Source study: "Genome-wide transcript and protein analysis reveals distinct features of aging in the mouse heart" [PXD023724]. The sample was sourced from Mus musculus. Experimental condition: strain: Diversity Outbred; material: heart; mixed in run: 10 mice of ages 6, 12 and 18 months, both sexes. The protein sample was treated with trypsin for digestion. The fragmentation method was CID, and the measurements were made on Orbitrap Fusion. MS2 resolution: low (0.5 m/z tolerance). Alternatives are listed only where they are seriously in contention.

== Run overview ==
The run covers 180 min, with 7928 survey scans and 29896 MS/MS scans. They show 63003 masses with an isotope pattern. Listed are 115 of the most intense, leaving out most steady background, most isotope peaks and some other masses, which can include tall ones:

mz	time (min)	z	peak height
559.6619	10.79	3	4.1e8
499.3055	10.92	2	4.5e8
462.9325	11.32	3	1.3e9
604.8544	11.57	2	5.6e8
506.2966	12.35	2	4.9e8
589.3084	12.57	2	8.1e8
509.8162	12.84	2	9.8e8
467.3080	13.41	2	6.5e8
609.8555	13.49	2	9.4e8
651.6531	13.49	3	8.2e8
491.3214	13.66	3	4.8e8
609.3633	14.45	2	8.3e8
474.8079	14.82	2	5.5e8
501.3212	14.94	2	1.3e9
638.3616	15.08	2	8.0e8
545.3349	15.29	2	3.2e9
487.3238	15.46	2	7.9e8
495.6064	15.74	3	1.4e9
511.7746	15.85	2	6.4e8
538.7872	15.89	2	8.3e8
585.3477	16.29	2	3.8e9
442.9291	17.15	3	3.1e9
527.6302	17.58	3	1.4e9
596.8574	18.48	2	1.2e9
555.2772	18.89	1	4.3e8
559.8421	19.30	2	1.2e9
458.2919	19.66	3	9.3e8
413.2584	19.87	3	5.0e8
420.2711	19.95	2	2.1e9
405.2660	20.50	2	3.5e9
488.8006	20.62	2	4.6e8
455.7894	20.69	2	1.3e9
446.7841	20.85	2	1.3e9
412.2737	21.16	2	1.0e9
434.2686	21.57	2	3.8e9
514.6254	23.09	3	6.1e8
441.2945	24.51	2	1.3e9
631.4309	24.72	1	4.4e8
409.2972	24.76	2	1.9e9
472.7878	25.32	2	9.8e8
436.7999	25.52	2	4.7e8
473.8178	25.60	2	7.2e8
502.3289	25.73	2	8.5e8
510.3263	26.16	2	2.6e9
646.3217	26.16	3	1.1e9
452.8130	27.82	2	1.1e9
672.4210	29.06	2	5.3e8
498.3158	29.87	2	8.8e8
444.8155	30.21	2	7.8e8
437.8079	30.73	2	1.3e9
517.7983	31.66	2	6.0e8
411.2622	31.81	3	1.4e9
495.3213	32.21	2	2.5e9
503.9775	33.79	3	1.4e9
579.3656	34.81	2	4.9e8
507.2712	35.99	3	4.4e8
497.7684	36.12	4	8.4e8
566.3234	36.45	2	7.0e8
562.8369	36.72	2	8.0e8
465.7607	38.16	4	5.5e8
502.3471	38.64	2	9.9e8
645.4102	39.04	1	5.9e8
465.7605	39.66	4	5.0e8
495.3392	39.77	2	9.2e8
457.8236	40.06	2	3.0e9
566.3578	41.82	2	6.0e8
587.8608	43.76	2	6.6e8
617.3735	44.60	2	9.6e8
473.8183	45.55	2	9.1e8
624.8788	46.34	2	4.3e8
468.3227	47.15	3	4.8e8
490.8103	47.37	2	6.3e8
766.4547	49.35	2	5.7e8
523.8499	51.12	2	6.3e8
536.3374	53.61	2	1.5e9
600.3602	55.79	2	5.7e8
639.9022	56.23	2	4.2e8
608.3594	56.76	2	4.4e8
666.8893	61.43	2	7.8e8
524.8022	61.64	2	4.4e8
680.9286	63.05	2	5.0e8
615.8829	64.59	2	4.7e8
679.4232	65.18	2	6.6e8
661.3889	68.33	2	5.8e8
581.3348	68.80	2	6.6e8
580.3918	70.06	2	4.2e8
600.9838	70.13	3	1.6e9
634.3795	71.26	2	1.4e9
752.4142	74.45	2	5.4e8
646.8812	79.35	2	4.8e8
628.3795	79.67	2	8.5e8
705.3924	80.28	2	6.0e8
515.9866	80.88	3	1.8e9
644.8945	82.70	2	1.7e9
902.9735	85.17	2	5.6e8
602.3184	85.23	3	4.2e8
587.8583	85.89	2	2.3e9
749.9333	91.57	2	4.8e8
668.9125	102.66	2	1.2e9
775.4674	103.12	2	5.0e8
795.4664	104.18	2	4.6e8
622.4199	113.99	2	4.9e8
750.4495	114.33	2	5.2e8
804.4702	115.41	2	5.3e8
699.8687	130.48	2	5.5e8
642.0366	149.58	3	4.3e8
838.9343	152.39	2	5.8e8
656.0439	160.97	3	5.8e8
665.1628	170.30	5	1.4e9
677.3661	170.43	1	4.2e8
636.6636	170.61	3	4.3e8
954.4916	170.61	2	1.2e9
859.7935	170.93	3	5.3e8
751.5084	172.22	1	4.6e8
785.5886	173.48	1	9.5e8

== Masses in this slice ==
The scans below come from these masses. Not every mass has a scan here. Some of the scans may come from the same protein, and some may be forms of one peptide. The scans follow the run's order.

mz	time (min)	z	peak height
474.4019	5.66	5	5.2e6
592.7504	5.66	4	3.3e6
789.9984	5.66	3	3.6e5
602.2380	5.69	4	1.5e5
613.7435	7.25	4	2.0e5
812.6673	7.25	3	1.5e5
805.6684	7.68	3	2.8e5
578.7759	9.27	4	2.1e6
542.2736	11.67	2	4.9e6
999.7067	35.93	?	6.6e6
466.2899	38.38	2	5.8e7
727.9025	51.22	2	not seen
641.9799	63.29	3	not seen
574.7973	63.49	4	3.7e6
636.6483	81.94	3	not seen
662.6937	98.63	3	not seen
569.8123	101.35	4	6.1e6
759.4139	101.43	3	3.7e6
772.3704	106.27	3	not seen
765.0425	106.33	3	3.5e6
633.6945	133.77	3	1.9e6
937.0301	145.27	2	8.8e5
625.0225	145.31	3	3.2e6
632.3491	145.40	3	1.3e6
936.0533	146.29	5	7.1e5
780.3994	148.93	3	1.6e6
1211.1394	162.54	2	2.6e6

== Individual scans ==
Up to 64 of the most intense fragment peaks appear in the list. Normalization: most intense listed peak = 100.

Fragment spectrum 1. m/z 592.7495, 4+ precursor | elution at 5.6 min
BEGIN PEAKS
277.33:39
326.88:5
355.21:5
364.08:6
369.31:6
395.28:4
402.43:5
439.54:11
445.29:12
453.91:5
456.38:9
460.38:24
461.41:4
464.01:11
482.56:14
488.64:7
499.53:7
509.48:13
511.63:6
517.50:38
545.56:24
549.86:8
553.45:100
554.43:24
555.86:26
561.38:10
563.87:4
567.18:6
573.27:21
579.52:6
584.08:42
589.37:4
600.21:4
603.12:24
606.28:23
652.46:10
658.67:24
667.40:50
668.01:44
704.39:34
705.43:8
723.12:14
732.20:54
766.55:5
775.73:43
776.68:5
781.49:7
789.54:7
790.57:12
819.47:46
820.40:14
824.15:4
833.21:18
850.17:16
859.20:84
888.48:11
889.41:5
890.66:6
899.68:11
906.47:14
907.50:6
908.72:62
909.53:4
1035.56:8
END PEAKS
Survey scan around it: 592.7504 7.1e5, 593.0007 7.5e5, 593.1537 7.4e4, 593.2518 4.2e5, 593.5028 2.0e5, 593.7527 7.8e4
Top hit: [+229.1629]-DDEDDSEEDYHHVPSHGR (secure)
From: Histidine rich calcium binding protein (Hrc, G5E8J6)
Explained peaks: 277.33 y5²⁺; 326.88 y6²⁺; 369.31 y3; 456.38 y4; 460.38 b2; 461.41 b2 isotope; 464.01 y8²⁺; 517.50 y13³⁺; 545.56 y9²⁺; 553.45 y5; 554.43 y5 isotope; 555.86 y14³⁺; 561.38 a3; 573.27 b12³⁺; 589.37 b3; 603.12 y10²⁺; 606.28 b13³⁺; 652.46 y6; 667.40 y11²⁺; 704.39 b4; 705.43 b4 isotope; 723.12 y12-H2O²⁺; 732.20 y12²⁺; 766.55 y13-H2O²⁺; 775.73 y13²⁺; 781.49 b11-H2O²⁺; 789.54 y7; 790.57 b11²⁺; 819.47 b5; 820.40 b5 isotope; 833.21 y14²⁺; 850.17 b12-H2O²⁺; 859.20 b12²⁺; 888.48 b6-H2O; 889.41 b6-H2O isotope; 890.66 y15²⁺; 899.68 b13-H2O²⁺; 906.47 b6; 907.50 b6 isotope; 908.72 b13²⁺; 1035.56 b7

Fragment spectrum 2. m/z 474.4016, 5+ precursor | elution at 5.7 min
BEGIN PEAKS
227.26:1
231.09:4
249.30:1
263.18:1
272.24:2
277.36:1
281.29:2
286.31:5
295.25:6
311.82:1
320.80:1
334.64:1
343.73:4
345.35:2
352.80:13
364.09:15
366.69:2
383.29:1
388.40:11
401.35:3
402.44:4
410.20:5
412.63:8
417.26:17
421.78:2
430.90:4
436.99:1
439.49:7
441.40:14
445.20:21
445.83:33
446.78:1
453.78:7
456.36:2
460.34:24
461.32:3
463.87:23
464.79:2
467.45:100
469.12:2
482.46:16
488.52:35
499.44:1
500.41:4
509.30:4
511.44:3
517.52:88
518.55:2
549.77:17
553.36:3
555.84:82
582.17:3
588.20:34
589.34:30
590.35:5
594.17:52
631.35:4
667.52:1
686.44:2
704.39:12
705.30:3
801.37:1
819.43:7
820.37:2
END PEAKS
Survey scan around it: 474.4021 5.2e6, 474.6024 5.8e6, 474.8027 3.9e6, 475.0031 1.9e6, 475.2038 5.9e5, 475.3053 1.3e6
Same neutral mass as scan 1, in a different charge state and at about the same time. Recurring here: scan 1's b2, b4, b5, y4, y5, y8²⁺, y13³⁺ and y14³⁺.
Top hit: [+229.1629]-DDEDDSEEDYHHVPSHGR (secure)
From: Histidine rich calcium binding protein (Hrc, G5E8J6)
Explained peaks: 352.80 b4²⁺; 364.09 y9³⁺; 456.36 y4; 460.34 b2; 461.32 b2 isotope; 463.87 y8²⁺; 482.46 y12-H2O³⁺; 488.52 y12³⁺; 517.52 y13³⁺; 553.36 y5; 555.84 y14³⁺; 594.17 y15³⁺; 686.44 b4-H2O; 704.39 b4; 705.30 b4 isotope; 819.43 b5; 820.37 b5 isotope

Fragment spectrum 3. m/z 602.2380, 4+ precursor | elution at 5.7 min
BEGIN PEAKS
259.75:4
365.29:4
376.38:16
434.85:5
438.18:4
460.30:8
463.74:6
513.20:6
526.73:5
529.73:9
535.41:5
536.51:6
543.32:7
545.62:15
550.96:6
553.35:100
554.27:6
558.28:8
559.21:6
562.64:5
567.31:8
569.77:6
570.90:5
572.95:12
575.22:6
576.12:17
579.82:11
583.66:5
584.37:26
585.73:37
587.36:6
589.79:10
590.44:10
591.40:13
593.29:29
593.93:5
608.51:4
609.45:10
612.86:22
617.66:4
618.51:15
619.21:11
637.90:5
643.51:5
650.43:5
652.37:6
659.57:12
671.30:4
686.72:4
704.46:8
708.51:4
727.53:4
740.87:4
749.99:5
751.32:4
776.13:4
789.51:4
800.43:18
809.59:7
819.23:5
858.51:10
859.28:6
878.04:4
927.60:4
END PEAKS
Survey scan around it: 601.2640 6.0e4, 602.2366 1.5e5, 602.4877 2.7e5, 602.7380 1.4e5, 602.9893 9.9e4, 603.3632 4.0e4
Against scan 2, the neutral mass is about 37.95 Da heavier. Shared peaks include that scan's b2, b4, b5 and y5.
Top hit: [+229.1629]-DDEDDSEEDYHHVPSHGR plus a calcium ion in place of two protons (+37.947 Da), site not determined (probable)
From: Histidine rich calcium binding protein (Hrc, G5E8J6)
Explained peaks: 460.30 b2; 545.62 y9²⁺; 553.35 y5; 554.27 y5 isotope; 585.73 b12³⁺; 652.37 y6; 659.57 b9²⁺; 704.46 b4; 789.51 y7; 800.43 b11-H2O²⁺; 819.23 b5; 878.04 b12²⁺

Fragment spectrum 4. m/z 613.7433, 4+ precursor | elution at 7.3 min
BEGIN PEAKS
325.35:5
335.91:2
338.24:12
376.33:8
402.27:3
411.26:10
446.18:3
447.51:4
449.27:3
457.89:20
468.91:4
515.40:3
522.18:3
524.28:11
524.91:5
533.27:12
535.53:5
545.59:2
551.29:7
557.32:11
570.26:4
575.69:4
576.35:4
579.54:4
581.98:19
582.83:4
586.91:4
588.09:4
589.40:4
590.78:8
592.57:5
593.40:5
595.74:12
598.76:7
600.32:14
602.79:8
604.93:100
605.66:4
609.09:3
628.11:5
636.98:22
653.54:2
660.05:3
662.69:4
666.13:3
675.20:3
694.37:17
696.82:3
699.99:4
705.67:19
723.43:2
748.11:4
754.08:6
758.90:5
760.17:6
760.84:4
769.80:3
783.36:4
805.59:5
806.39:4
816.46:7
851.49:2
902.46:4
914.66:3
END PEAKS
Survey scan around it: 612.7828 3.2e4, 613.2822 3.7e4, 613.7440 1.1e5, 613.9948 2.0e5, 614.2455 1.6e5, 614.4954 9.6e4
Top hit: no reliable match

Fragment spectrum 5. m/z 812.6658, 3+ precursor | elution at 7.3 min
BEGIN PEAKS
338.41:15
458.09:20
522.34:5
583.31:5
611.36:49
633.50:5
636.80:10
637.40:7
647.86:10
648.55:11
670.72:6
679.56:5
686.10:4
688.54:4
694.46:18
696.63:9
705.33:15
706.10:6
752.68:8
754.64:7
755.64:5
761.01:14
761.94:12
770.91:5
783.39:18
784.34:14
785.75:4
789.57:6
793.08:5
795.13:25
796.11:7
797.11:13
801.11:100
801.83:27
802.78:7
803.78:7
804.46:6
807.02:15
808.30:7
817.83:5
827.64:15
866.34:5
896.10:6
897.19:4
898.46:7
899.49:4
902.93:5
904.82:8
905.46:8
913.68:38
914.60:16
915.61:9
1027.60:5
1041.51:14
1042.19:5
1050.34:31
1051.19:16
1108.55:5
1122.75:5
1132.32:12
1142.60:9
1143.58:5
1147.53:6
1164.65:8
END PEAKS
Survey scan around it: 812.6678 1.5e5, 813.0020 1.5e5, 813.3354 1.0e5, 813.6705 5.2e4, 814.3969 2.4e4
Top hit: [+229.1629]-VQGREDENDDEDGDSGEYR with a sodium ion in place of a proton (+21.982 Da); the site is not settled (probable)
From: Histidine rich calcium binding protein (Hrc, G5E8J6)
Explained peaks: 338.41 y2; 458.09 b6²⁺; 611.36 y5; 636.80 b9²⁺; 694.46 b10²⁺; 761.01 b11-H2O²⁺; 783.39 y7; 807.02 precursor-H2O³⁺; 827.64 b12²⁺; 898.46 y8; 899.49 y8 isotope; 913.68 b14²⁺; 1050.34 b17²⁺; 1164.65 y10

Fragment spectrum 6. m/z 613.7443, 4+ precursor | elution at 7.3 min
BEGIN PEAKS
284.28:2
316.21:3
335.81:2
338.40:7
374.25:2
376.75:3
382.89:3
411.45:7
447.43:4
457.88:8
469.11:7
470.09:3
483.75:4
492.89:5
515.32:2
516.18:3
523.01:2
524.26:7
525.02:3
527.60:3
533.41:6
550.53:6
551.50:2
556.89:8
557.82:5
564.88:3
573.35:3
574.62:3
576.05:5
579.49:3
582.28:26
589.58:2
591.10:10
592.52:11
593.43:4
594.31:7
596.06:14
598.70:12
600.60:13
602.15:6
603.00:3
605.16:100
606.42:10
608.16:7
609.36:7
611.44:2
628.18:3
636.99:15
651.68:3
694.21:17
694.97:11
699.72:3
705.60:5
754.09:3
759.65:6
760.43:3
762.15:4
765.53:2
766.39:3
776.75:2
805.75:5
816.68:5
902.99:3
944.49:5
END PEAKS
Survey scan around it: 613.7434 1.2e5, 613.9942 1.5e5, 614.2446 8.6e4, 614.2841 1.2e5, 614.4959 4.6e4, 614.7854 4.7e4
Against scan 5, this peptide measures about 15.97 Da heavier. Shared peaks include that scan's b6²⁺, b9²⁺ and b10²⁺.
Top hit: [+229.1629]-VQGREDENDDEDGDSGEYR + a calcium ion in place of two protons (+37.947 Da) (site open) (probable)
From: Histidine rich calcium binding protein (Hrc, G5E8J6)
Explained peaks: 457.88 b6²⁺; 591.10 y10²⁺; 636.99 b9²⁺; 694.21 b10²⁺

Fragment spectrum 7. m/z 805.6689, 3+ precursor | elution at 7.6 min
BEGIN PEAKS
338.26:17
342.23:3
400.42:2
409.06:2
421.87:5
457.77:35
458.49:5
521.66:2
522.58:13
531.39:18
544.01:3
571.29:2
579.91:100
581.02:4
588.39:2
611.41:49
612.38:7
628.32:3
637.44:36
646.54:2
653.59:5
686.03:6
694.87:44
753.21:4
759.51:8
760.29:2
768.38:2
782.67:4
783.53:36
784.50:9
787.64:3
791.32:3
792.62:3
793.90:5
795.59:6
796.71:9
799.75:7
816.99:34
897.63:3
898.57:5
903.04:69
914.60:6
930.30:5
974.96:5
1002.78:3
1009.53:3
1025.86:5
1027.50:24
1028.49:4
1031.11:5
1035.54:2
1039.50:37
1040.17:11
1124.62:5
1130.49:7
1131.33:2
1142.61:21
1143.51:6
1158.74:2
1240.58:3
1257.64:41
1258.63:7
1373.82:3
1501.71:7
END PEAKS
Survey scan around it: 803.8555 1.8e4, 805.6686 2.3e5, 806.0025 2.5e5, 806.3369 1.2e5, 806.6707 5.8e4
Against scan 5, the neutral mass is about 20.99 Da lighter. Shared peaks include that scan's b6²⁺, b10²⁺, y2, y5, y7 and y8. Shifted by that mass, divided by the ion's charge: scan 5's b12²⁺ to 816.99, b14²⁺ to 903.04, b17²⁺ to 1039.50.
Top hit: [+229.1629]-VQGREDEN[+0.9840]DDEDGDSGEYR (secure)
From: Histidine rich calcium binding protein (Hrc, G5E8J6)
Explained peaks: 338.26 y2; 400.42 b5²⁺; 457.77 b6²⁺; 522.58 b7²⁺; 579.91 b8²⁺; 611.41 y5; 612.38 y5 isotope; 637.44 b9²⁺; 653.59 b4-NH3; 694.87 b10²⁺; 759.51 b11²⁺; 782.67 b5-NH3; 783.53 y7; 784.50 y7 isotope; 816.99 b12²⁺; 897.63 b6-NH3; 898.57 y8; 903.04 b14²⁺; 914.60 b6; 1009.53 y9-H2O; 1027.50 y9; 1028.49 y9 isotope; 1039.50 b17²⁺; 1124.62 y10-H2O; 1142.61 y10; 1143.51 y10 isotope; 1158.74 b8; 1240.58 y11-NH3; 1257.64 y11; 1258.63 y11 isotope; 1501.71 y13

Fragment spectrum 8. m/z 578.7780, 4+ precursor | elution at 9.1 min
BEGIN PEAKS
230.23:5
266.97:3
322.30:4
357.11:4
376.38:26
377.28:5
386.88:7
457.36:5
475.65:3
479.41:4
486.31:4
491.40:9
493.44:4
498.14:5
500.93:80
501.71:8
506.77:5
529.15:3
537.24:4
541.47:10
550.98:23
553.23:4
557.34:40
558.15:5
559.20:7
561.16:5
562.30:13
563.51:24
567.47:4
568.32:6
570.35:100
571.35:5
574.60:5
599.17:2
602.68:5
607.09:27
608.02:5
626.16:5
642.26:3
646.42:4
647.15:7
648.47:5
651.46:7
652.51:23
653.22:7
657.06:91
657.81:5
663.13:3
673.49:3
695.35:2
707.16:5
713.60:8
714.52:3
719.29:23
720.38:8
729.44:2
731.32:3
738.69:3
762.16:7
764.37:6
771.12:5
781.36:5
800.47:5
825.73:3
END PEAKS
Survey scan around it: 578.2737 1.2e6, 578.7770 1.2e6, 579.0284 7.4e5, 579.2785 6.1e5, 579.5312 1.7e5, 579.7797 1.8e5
Top hit: [+229.1629]-QREEQAEPDGTEEADK[+229.1629], carrying a sodium ion in place of a proton (+21.982 Da) at an undetermined site (probable)
From: Myosin-7 (Myh7, Q91Z83)
Explained peaks: 376.38 y1; 377.28 y1 isotope; 491.40 y2; 500.93 y7²⁺; 550.98 b7²⁺; 562.30 y3; 607.09 y9²⁺; 652.51 y15³⁺; 657.06 b9²⁺

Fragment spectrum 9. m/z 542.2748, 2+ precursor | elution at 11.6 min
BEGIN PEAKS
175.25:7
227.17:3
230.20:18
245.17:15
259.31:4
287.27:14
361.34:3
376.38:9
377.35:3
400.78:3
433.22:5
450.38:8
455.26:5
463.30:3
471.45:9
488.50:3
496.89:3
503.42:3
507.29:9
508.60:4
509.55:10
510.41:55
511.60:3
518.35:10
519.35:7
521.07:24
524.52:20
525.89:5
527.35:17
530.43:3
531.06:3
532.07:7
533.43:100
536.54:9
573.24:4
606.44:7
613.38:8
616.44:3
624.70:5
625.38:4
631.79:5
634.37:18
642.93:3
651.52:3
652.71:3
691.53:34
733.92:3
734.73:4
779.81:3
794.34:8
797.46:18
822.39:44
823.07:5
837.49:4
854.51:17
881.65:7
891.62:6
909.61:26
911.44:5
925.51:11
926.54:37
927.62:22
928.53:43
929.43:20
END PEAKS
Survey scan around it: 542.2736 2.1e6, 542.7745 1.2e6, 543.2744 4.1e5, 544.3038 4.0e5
Top hit: [+229.1629]-GPSYGMSR (favoured)
From: Transgelin (Tagln, P37804), if the peptide is right
Explained peaks: 175.25 y1; 245.17 y2-NH3; 259.31 a1; 287.27 b1; 376.38 y3-NH3; 433.22 y4-NH3; 450.38 y4; 471.45 b3; 533.43 precursor-H2O²⁺; 606.44 a4; 613.38 y5; 616.44 b4-H2O; 634.37 b4; 691.53 b5; 797.46 y7; 822.39 b6; 891.62 b7-H2O; 909.61 b7

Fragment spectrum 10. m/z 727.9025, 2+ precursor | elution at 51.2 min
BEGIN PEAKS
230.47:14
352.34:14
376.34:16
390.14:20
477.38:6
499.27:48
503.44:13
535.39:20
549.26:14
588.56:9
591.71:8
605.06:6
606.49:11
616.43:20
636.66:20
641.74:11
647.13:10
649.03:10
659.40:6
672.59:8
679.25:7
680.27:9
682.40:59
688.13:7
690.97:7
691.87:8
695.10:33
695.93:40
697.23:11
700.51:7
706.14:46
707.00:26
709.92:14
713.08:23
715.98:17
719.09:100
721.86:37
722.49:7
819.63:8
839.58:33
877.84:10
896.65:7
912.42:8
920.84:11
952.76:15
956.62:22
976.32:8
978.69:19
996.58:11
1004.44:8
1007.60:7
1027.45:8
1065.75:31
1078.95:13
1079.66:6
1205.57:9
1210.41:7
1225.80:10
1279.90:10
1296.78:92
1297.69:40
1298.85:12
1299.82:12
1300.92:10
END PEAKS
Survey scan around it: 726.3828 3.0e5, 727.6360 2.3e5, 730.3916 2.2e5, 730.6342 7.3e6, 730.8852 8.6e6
Top hit: [+229.1629]-C[+57.0215]IIPNETK[+229.1629] with a sodium ion in place of a proton (+21.982 Da) (unlocalised) (uncertain); alternatively [+229.1629]-C[+57.0215]LIPNETK[+229.1629] + a sodium ion in place of a proton (+21.982 Da) (site open) (uncertain)
Mass alone cannot separate the I and L versions.
From: Myosin-7 (Myh7, Q91Z83) (or a close relative)
Explained peaks (best match): 376.34 y1; 390.14 b1; 477.38 y2; 503.44 b2; 588.56 a3; 616.43 b3; 719.09 precursor-H2O²⁺; 839.58 y5; 952.76 y6; 978.69 b6; 1065.75 y7; 1079.66 b7

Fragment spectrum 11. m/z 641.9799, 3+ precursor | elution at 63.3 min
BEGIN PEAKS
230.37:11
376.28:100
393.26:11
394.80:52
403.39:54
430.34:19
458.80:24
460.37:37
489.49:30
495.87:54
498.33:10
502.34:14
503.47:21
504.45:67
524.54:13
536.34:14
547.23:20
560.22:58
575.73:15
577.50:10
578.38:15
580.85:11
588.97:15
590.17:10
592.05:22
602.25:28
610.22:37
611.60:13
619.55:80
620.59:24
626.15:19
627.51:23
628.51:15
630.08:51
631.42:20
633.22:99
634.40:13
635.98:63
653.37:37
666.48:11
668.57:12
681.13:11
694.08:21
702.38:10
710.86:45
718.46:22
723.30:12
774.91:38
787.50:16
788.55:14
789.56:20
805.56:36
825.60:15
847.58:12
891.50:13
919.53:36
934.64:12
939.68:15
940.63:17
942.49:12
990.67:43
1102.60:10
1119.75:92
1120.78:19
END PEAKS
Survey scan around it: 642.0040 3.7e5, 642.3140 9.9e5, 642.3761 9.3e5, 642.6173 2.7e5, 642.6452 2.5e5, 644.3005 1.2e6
Top hit: [+229.1629]-EM[+15.9949]APNMAEWDQK[+229.1629] (probable)
From: Isobutyryl-CoA dehydrogenase, mitochondrial (Acad8, Q9D7B6)
Explained peaks: 376.28 y1; 403.39 y4²⁺; 460.37 b6²⁺; 495.87 b7²⁺; 503.47 y6²⁺; 504.45 y2; 560.22 b8²⁺; 577.50 b3; 619.55 y3; 620.59 y3 isotope; 626.15 y8²⁺; 653.37 b9²⁺; 710.86 b10²⁺; 774.91 b11²⁺; 787.50 y4-H2O; 805.56 y4; 919.53 b6; 934.64 y5; 990.67 b7; 1119.75 b8; 1120.78 b8 isotope

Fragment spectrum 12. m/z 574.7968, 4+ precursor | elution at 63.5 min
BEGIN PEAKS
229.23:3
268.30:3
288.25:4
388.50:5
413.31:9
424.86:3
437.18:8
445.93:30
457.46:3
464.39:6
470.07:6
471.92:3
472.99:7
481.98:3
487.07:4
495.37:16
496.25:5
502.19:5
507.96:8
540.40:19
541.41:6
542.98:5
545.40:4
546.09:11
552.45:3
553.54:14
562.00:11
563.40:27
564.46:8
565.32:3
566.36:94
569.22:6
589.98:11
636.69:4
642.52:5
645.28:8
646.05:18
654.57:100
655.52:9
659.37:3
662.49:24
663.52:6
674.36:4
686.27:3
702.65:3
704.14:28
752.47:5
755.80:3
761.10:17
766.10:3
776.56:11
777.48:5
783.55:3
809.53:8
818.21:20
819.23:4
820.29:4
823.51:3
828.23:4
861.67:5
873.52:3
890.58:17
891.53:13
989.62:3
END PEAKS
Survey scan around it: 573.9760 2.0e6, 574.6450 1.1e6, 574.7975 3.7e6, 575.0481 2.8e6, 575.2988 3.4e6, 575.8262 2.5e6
Top hit: [+229.1629]-WFVNNVEVHTAQTQTHR (secure)
From: Immunoglobulin heavy constant gamma 2B (Ighg2b, P01867) (or a close relative)
Explained peaks: 413.31 y3; 445.93 b5²⁺; 471.92 y8²⁺; 495.37 b6²⁺; 540.40 y9²⁺; 545.40 b2-H2O; 563.40 b2; 564.46 b2 isotope; 589.98 y10²⁺; 642.52 y5; 654.57 y11²⁺; 662.49 b3; 663.52 b3 isotope; 704.14 y12²⁺; 761.10 y13²⁺; 776.56 b4; 777.48 b4 isotope; 818.21 y14²⁺; 823.51 y7-H2O; 873.52 b5-NH3; 890.58 b5; 989.62 b6

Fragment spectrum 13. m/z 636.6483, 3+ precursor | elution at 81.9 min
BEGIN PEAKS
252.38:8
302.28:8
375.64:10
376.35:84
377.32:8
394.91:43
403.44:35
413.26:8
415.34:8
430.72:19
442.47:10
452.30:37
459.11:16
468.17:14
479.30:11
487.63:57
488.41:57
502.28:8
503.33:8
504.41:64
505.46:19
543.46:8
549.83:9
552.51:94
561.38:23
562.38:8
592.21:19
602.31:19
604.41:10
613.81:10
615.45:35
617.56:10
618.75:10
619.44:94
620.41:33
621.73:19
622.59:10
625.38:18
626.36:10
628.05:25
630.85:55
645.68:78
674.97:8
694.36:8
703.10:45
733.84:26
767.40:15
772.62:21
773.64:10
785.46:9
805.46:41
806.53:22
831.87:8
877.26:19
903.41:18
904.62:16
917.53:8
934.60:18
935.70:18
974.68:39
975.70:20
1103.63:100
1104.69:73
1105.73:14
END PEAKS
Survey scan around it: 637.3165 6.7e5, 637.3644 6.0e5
Against scan 11, the neutral mass is about 15.99 Da lighter. Shared peaks include scan 11's y1, y2, y3, y4, y4²⁺ and y5. Moved by the same mass, divided by the ion's charge: that scan's b3 to 561.38, b6 to 903.41, b6²⁺ to 452.30, b7 to 974.68, b7²⁺ to 487.63.
Top hit: [+229.1629]-EMAPNMAEWDQK[+229.1629] (secure)
From: Isobutyryl-CoA dehydrogenase, mitochondrial (Acad8, Q9D7B6)
Explained peaks: 376.35 y1; 377.32 y1 isotope; 403.44 y4²⁺; 452.30 b6²⁺; 487.63 b7²⁺; 504.41 y2; 505.46 y2 isotope; 543.46 b8-H2O²⁺ or b3-H2O; 552.51 b8²⁺; 561.38 b3; 562.38 b3 isotope; 619.44 y3; 620.41 y3 isotope; 630.85 precursor-H2O³⁺; 645.68 b9²⁺; 703.10 b10²⁺; 805.46 y4; 806.53 y4 isotope; 903.41 b6; 917.53 y5-NH3; 934.60 y5; 974.68 b7; 975.70 b7 isotope; 1103.63 b8; 1104.69 b8 isotope

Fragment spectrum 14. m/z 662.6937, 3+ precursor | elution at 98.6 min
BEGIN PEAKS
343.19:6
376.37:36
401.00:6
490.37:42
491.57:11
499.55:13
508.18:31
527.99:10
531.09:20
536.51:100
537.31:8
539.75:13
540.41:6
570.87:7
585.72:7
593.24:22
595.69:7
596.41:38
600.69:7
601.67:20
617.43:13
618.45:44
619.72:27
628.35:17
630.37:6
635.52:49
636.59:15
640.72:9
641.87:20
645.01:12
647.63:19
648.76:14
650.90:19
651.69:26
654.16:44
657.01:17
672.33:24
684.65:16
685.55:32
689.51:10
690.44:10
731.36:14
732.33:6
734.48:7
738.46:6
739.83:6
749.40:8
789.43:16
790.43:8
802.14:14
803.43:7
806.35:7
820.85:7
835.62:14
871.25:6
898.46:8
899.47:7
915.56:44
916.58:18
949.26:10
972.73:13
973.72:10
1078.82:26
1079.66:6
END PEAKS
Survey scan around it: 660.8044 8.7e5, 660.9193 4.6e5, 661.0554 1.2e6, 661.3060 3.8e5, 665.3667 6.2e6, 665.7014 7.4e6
Top hit: QFAAQANAIGPWIQNK[+229.1629] (secure)
From: Alpha-actinin-2 (Actn2, Q9JI91)
Explained peaks: 376.37 y1; 490.37 y2; 508.18 y6²⁺; 536.51 y7²⁺; 593.24 y8²⁺; 617.43 b6; 618.45 y3; 628.35 b12²⁺ or y9²⁺; 657.01 precursor-H2O³⁺; 685.55 y10²⁺; 731.36 b7 or y4; 820.85 y13²⁺; 915.56 b9; 916.58 b9 isotope; 972.73 b10

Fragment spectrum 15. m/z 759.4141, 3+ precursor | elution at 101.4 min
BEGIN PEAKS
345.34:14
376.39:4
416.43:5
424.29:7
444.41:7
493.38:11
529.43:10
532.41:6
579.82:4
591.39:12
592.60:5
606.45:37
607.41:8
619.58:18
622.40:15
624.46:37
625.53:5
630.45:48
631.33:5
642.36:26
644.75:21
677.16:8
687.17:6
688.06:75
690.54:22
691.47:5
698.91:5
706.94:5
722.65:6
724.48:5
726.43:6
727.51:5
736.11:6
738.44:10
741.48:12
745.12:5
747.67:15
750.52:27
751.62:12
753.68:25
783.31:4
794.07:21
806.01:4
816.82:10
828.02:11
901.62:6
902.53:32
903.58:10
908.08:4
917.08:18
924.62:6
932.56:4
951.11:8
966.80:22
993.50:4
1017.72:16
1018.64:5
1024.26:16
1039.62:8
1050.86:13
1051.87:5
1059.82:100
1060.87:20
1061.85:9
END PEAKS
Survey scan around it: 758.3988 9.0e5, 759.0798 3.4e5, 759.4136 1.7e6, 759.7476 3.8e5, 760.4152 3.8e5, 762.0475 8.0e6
Top hit: [+229.1629]-DVFVPDDK[+229.1629]EEFVK[+229.1629] with a sodium ion in place of a proton (+21.982 Da) (unlocalised) (probable)
From: Myosin-7 (Myh7, Q91Z83)
Explained peaks: 345.34 b1; 376.39 y1; 416.43 a2; 444.41 b2; 591.39 b3; 619.58 y6²⁺; 622.40 y3; 677.16 y7²⁺; 690.54 b4; 691.47 b4 isotope; 698.91 b8²⁺; 751.62 y4; 753.68 precursor-H2O³⁺; 794.07 y9²⁺; 828.02 b10²⁺; 901.62 b11²⁺; 917.08 y11²⁺; 924.62 b6; 951.11 b12²⁺; 966.80 y12²⁺; 1039.62 b7

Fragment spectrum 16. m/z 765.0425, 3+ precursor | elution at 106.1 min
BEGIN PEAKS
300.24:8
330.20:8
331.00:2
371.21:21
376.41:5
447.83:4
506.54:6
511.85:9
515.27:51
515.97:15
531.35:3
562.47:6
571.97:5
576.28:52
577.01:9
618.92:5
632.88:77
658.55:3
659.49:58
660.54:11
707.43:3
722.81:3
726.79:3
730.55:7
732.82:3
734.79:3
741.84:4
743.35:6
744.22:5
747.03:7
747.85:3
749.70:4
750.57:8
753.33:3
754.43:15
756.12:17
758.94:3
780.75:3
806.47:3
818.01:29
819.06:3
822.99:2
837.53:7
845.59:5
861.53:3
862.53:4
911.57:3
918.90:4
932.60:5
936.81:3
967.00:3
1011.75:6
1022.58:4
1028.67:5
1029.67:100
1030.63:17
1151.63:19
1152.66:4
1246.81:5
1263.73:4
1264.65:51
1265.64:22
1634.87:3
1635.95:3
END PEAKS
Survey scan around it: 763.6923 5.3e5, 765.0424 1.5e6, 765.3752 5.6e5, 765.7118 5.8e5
Top hit: [+229.1629]-TMDEMGQEIPSDAPWK[+229.1629] (secure)
From: Amine oxidase [flavin-containing] B (Maob, Q8BW75)
Explained peaks: 330.20 y3²⁺; 376.41 y1; 511.85 b7²⁺; 515.27 y7²⁺; 562.47 y2; 571.97 y8²⁺; 576.28 b8²⁺; 632.88 b9²⁺; 659.49 y3; 660.54 y3 isotope; 730.55 y4; 818.01 b13²⁺; 837.53 b5; 845.59 y5; 932.60 y6; 1022.58 b7; 1029.67 y7; 1030.63 y7 isotope; 1151.63 b8; 1152.66 b8 isotope; 1264.65 b9; 1265.64 b9 isotope; 1634.87 b13; 1635.95 b13 isotope

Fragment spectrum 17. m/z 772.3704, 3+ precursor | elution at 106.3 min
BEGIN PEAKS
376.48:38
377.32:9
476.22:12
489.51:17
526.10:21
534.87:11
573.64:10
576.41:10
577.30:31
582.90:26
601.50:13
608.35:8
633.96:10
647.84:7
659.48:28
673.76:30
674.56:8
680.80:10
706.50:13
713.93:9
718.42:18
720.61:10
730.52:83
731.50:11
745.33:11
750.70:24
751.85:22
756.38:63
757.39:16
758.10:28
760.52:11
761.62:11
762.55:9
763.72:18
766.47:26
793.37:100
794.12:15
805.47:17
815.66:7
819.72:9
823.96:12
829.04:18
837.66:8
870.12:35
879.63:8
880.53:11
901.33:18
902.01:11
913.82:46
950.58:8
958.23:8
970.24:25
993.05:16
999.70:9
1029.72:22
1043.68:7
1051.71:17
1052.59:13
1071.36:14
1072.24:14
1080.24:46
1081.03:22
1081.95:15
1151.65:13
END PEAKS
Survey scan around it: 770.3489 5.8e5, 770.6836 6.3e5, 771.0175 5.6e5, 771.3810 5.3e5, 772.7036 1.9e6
Compared with scan 16, the neutral mass is about 21.98 Da heavier. Recurring here: that scan's b8, b8²⁺, y1, y3 and y4. Shifted by that mass, divided by the ion's charge: that scan's b13²⁺ to 829.04, y7 to 1051.71, y8²⁺ to 582.90.
Top hit: [+229.1629]-TMDEMGQEIPSDAPWK[+229.1629], carrying a sodium ion in place of a proton (+21.982 Da) at an undetermined site (probable)
From: Amine oxidase [flavin-containing] B (Maob, Q8BW75)
Explained peaks: 376.48 y1; 377.32 y1 isotope; 576.41 b8²⁺; 577.30 b3; 582.90 y8²⁺; 659.48 y3; 706.50 b4; 730.52 y4; 731.50 y4 isotope; 766.47 precursor-H2O³⁺; 793.37 b12²⁺; 805.47 y12²⁺; 829.04 b13²⁺; 870.12 y13²⁺; 993.05 y15²⁺; 1051.71 y7; 1052.59 y7 isotope; 1151.65 b8

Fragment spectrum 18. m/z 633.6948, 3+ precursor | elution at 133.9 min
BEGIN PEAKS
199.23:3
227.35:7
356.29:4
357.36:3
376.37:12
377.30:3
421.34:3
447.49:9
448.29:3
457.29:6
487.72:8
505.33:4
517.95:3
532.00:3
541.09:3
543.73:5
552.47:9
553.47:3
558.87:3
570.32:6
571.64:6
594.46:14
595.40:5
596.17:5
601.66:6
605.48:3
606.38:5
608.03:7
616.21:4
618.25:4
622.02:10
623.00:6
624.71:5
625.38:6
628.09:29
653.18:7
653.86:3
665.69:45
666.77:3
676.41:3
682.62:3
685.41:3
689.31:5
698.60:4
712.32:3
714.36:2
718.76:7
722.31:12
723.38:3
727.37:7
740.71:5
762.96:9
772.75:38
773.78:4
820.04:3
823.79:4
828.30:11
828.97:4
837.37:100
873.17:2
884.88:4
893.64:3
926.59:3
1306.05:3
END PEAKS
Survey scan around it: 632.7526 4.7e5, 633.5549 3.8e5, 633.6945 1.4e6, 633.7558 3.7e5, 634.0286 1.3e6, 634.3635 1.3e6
Top hit: LLETIDQLHLEFAK[+229.1629] (secure)
From: Alpha-actinin-2 (Actn2, Q9JI91)
Explained peaks: 199.23 a2; 227.35 b2; 356.29 b3; 376.37 y1; 377.30 y1 isotope; 447.49 y2; 448.29 y2 isotope; 457.29 b4; 487.72 y6²⁺; 552.47 b5-H2O; 553.47 b5-H2O isotope; 570.32 b5; 594.46 y3; 595.40 y3 isotope; 608.03 y8²⁺; 628.09 precursor-H2O³⁺; 665.69 y9²⁺; 685.41 b6; 722.31 y10²⁺; 772.75 y11²⁺; 828.30 y12-H2O²⁺; 837.37 y12²⁺; 893.64 y13²⁺; 926.59 b8

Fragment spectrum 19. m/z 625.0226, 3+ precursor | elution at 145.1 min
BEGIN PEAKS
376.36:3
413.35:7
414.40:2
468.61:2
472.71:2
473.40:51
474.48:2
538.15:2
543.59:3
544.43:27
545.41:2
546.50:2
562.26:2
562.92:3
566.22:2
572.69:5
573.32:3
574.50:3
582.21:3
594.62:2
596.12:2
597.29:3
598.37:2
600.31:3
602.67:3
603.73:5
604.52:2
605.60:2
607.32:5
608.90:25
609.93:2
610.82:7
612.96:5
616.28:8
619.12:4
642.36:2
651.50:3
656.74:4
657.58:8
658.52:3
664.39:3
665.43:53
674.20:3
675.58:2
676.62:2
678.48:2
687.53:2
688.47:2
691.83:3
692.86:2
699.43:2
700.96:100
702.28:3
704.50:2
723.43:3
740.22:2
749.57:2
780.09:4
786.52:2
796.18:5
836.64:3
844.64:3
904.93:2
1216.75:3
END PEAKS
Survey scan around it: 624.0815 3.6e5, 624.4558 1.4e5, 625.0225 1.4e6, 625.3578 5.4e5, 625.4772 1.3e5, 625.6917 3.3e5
Top hit: [+229.1629]-ALPFWNEEIAPK[+229.1629] (secure)
From: Phosphoglycerate mutase 2 (Pgam2, O70250)
Explained peaks: 376.36 y1; 473.40 y2; 474.48 y2 isotope; 544.43 y3; 545.41 y3 isotope; 657.58 y4; 665.43 b9²⁺; 700.96 b10²⁺; 786.52 y5; 844.64 b5; 1216.75 b8

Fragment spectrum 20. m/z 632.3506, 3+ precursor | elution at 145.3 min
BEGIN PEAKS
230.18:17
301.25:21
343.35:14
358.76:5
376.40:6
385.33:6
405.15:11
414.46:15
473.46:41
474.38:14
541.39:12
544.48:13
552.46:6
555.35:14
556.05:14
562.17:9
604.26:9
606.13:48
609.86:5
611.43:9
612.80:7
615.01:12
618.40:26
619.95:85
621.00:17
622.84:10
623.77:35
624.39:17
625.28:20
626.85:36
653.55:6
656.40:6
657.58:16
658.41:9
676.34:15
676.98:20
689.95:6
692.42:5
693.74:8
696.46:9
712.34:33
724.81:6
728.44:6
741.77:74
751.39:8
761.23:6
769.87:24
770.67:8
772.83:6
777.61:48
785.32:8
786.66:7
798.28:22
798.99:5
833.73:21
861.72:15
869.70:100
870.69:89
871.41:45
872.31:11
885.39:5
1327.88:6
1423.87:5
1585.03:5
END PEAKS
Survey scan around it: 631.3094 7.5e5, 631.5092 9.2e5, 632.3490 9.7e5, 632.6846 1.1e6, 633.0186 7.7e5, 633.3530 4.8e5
Compared with scan 19, the neutral mass is about 21.98 Da heavier. The peaks in common include scan 19's y1, y2, y3, y4 and y5. Shifted by that mass, divided by the ion's charge: that scan's b9²⁺ to 676.34, b10²⁺ to 712.34.
Top hit: [+229.1629]-ALPFWNEEIAPK[+229.1629] with a sodium ion in place of a proton (+21.982 Da); the site is not settled (probable)
From: Phosphoglycerate mutase 2 (Pgam2, O70250)
Explained peaks: 301.25 b1; 376.40 y1; 414.46 b2; 473.46 y2; 474.38 y2 isotope; 544.48 y3; 555.35 b7²⁺; 657.58 y4; 676.34 b9²⁺; 712.34 b10²⁺; 741.77 y10²⁺; 786.66 y5; 798.28 y11²⁺

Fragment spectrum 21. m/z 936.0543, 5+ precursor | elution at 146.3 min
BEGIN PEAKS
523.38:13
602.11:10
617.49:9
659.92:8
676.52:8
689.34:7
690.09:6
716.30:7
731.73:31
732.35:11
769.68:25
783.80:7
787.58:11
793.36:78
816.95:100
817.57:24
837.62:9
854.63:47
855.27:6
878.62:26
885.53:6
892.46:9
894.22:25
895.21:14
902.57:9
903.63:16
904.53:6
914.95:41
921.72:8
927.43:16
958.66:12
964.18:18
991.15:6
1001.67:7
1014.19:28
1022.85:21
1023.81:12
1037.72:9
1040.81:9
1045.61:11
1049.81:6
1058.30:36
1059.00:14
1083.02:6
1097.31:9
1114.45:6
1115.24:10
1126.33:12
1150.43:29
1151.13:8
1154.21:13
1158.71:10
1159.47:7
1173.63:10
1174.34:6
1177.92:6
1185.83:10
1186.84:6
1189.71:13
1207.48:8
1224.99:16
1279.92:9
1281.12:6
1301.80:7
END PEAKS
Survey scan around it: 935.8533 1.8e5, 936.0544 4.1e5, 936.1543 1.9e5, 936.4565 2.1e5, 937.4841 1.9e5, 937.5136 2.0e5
Top hit: [+229.1629]-HEAFESDLAAHQDRVEQIAAIAQELNELDYHDAVNVNDR with an M+1 precursor (probable)
From: Alpha-actinin-2 (Actn2, Q9JI91)
Explained peaks: 523.38 b7²⁺; 617.49 y5; 716.30 y6; 787.58 y7; 793.36 b19³⁺; 816.95 b20³⁺; 837.62 y14²⁺; 854.63 b21³⁺; 894.22 y15²⁺; 902.57 y8; 958.66 y16²⁺; 1037.72 y27³⁺; 1045.61 b7; 1058.30 y18²⁺; 1097.31 b17²⁺; 1150.43 y20²⁺; 1158.71 b8 or b29³⁺; 1185.83 y21²⁺; 1224.99 b20²⁺

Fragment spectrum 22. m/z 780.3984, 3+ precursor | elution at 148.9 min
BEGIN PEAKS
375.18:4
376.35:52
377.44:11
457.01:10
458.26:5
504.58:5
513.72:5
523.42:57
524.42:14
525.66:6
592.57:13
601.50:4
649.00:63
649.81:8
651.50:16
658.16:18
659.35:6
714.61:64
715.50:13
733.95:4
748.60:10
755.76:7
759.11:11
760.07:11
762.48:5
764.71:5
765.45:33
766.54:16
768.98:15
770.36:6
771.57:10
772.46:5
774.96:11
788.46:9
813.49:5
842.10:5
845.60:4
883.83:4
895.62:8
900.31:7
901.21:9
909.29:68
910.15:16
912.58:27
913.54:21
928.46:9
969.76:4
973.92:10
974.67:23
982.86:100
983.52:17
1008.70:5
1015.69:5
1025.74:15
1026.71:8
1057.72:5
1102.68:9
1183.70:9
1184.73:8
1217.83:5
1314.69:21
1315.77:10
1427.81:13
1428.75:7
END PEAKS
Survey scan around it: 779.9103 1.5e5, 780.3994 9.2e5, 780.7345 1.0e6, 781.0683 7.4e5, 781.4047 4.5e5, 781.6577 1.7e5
Top hit: [+229.1629]-SGYEFDEGSIIFNQFK[+229.1629] (secure)
From: ATP synthase F(1) complex subunit gamma, mitochondrial (Atp5f1c, Q91VR2)
Explained peaks: 376.35 y1; 377.44 y1 isotope; 457.01 y5²⁺; 523.42 y2; 524.42 y2 isotope; 592.57 b9-H2O²⁺; 601.50 b9²⁺; 649.00 b10-H2O²⁺; 651.50 y3; 658.16 b10²⁺; 714.61 b11²⁺; 765.45 y4; 766.54 y4 isotope; 813.49 b5; 895.62 y5-NH3; 909.29 b14²⁺; 912.58 y5; 928.46 b6; 974.67 y14-H2O²⁺; 982.86 b15²⁺; 983.52 y14²⁺; 1008.70 y6-NH3; 1025.74 y6; 1026.71 y6 isotope; 1314.69 b10; 1315.77 b10 isotope; 1427.81 b11; 1428.75 b11 isotope

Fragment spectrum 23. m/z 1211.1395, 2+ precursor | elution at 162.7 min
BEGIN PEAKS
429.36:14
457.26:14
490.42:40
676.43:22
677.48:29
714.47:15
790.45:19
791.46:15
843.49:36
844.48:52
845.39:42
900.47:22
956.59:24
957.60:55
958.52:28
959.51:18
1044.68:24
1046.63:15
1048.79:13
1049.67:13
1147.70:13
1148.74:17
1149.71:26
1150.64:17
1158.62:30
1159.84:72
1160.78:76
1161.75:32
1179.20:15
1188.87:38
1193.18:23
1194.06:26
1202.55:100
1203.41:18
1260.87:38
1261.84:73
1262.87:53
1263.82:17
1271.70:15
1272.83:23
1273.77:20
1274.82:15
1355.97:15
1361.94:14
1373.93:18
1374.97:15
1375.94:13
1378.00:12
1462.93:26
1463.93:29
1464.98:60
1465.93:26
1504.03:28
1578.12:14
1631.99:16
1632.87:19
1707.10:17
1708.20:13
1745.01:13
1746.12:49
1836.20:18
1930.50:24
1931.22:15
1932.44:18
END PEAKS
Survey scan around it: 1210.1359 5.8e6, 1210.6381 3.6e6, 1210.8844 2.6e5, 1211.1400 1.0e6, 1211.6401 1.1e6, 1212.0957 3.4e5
Top hit: [+229.1629]-NLQEEISDLTEQLGSTGK[+229.1629] with an M+1 precursor (favoured); alternatively [+229.1629]-NLQ[+0.9840]EEISDLTEQLGSTGK[+229.1629] (outside chance)
The 1 Da shift has two readings: isotope or deamidation.
From: Myosin-7 (Myh7, Q91Z83)
Explained peaks (best match): 429.36 a2; 457.26 b2; 714.47 b4; 843.49 b5; 956.59 b6; 1048.79 y8; 1149.71 y9; 1150.64 y9 isotope; 1158.62 b8; 1202.55 precursor-NH3²⁺; 1271.70 b9; 1464.98 y12; 1465.93 y12 isotope; 1707.10 y14; 1708.20 y14 isotope

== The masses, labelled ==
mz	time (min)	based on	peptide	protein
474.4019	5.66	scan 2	[+229.1629]-DDEDDSEEDYHHVPSHGR	Hrc
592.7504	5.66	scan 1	[+229.1629]-DDEDDSEEDYHHVPSHGR	Hrc
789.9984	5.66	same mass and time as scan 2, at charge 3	[+229.1629]-DDEDDSEEDYHHVPSHGR	Hrc
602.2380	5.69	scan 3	[+229.1629]-DDEDDSEEDYHHVPSHGR plus a calcium ion in place of two protons (+37.947 Da), site not determined	Hrc
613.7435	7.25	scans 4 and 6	[+229.1629]-VQGREDENDDEDGDSGEYR plus a calcium ion in place of two protons (+37.947 Da), site not determined	Hrc
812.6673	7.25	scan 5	[+229.1629]-VQGREDENDDEDGDSGEYR, carrying a sodium ion in place of a proton (+21.982 Da) at an undetermined site	Hrc
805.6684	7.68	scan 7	[+229.1629]-VQGREDEN[+0.9840]DDEDGDSGEYR	Hrc
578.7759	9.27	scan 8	[+229.1629]-QREEQAEPDGTEEADK[+229.1629] and a sodium ion in place of a proton (+21.982 Da), position not fixed by the fragments	Myh7
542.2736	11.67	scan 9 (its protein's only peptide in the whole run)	[+229.1629]-GPSYGMSR (uncertain)	Tagln, if the peptide is right (rests on one peptide)
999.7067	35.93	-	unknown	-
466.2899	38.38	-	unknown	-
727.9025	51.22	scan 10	[+229.1629]-C[+57.0215]IIPNETK[+229.1629] with a sodium ion in place of a proton (+21.982 Da); the site is not settled (I or L uncertain)	Myh7 (or a close relative)
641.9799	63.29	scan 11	[+229.1629]-EM[+15.9949]APNMAEWDQK[+229.1629]	Acad8
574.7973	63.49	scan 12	[+229.1629]-WFVNNVEVHTAQTQTHR	Ighg2b (or a close relative)
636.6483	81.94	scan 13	[+229.1629]-EMAPNMAEWDQK[+229.1629]	Acad8
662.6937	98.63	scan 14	QFAAQANAIGPWIQNK[+229.1629]	Actn2
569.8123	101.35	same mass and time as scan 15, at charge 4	[+229.1629]-DVFVPDDK[+229.1629]EEFVK[+229.1629] plus a sodium ion in place of a proton (+21.982 Da), site not determined	Myh7
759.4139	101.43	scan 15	[+229.1629]-DVFVPDDK[+229.1629]EEFVK[+229.1629] + a sodium ion in place of a proton (+21.982 Da) (site open)	Myh7
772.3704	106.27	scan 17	[+229.1629]-TMDEMGQEIPSDAPWK[+229.1629] and a sodium ion in place of a proton (+21.982 Da), position not fixed by the fragments	Maob
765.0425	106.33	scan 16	[+229.1629]-TMDEMGQEIPSDAPWK[+229.1629]	Maob
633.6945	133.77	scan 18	LLETIDQLHLEFAK[+229.1629]	Actn2
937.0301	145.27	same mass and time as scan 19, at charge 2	[+229.1629]-ALPFWNEEIAPK[+229.1629]	Pgam2
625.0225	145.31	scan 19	[+229.1629]-ALPFWNEEIAPK[+229.1629]	Pgam2
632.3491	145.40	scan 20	[+229.1629]-ALPFWNEEIAPK[+229.1629], carrying a sodium ion in place of a proton (+21.982 Da) at an undetermined site	Pgam2
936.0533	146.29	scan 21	[+229.1629]-HEAFESDLAAHQDRVEQIAAIAQELNELDYHDAVNVNDR with an M+1 precursor	Actn2
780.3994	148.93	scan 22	[+229.1629]-SGYEFDEGSIIFNQFK[+229.1629]	Atp5f1c
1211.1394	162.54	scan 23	[+229.1629]-NLQEEISDLTEQLGSTGK[+229.1629] with an M+1 precursor (uncertain)	Myh7

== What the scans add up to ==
- Scans 1, 2, 3, 5, 6 and 7: 2 peptides of Histidine rich calcium binding protein (Hrc, G5E8J6). These scans cover residues 258-276 and 371-388 of its 738 residues.
- Scans 8, 10, 15 and 23: 4 peptides of Myosin-7 (Myh7, Q91Z83). These scans cover residues 36-48, 368-383, 672-679 and 1504-1521 of its 1935 residues. 1 of the peptides could also come from a close relative.
- Scans 14, 18 and 21: 3 peptides of Alpha-actinin-2 (Actn2, Q9JI91). These scans cover residues 444-482, 510-523 and 641-656 of its 894 residues.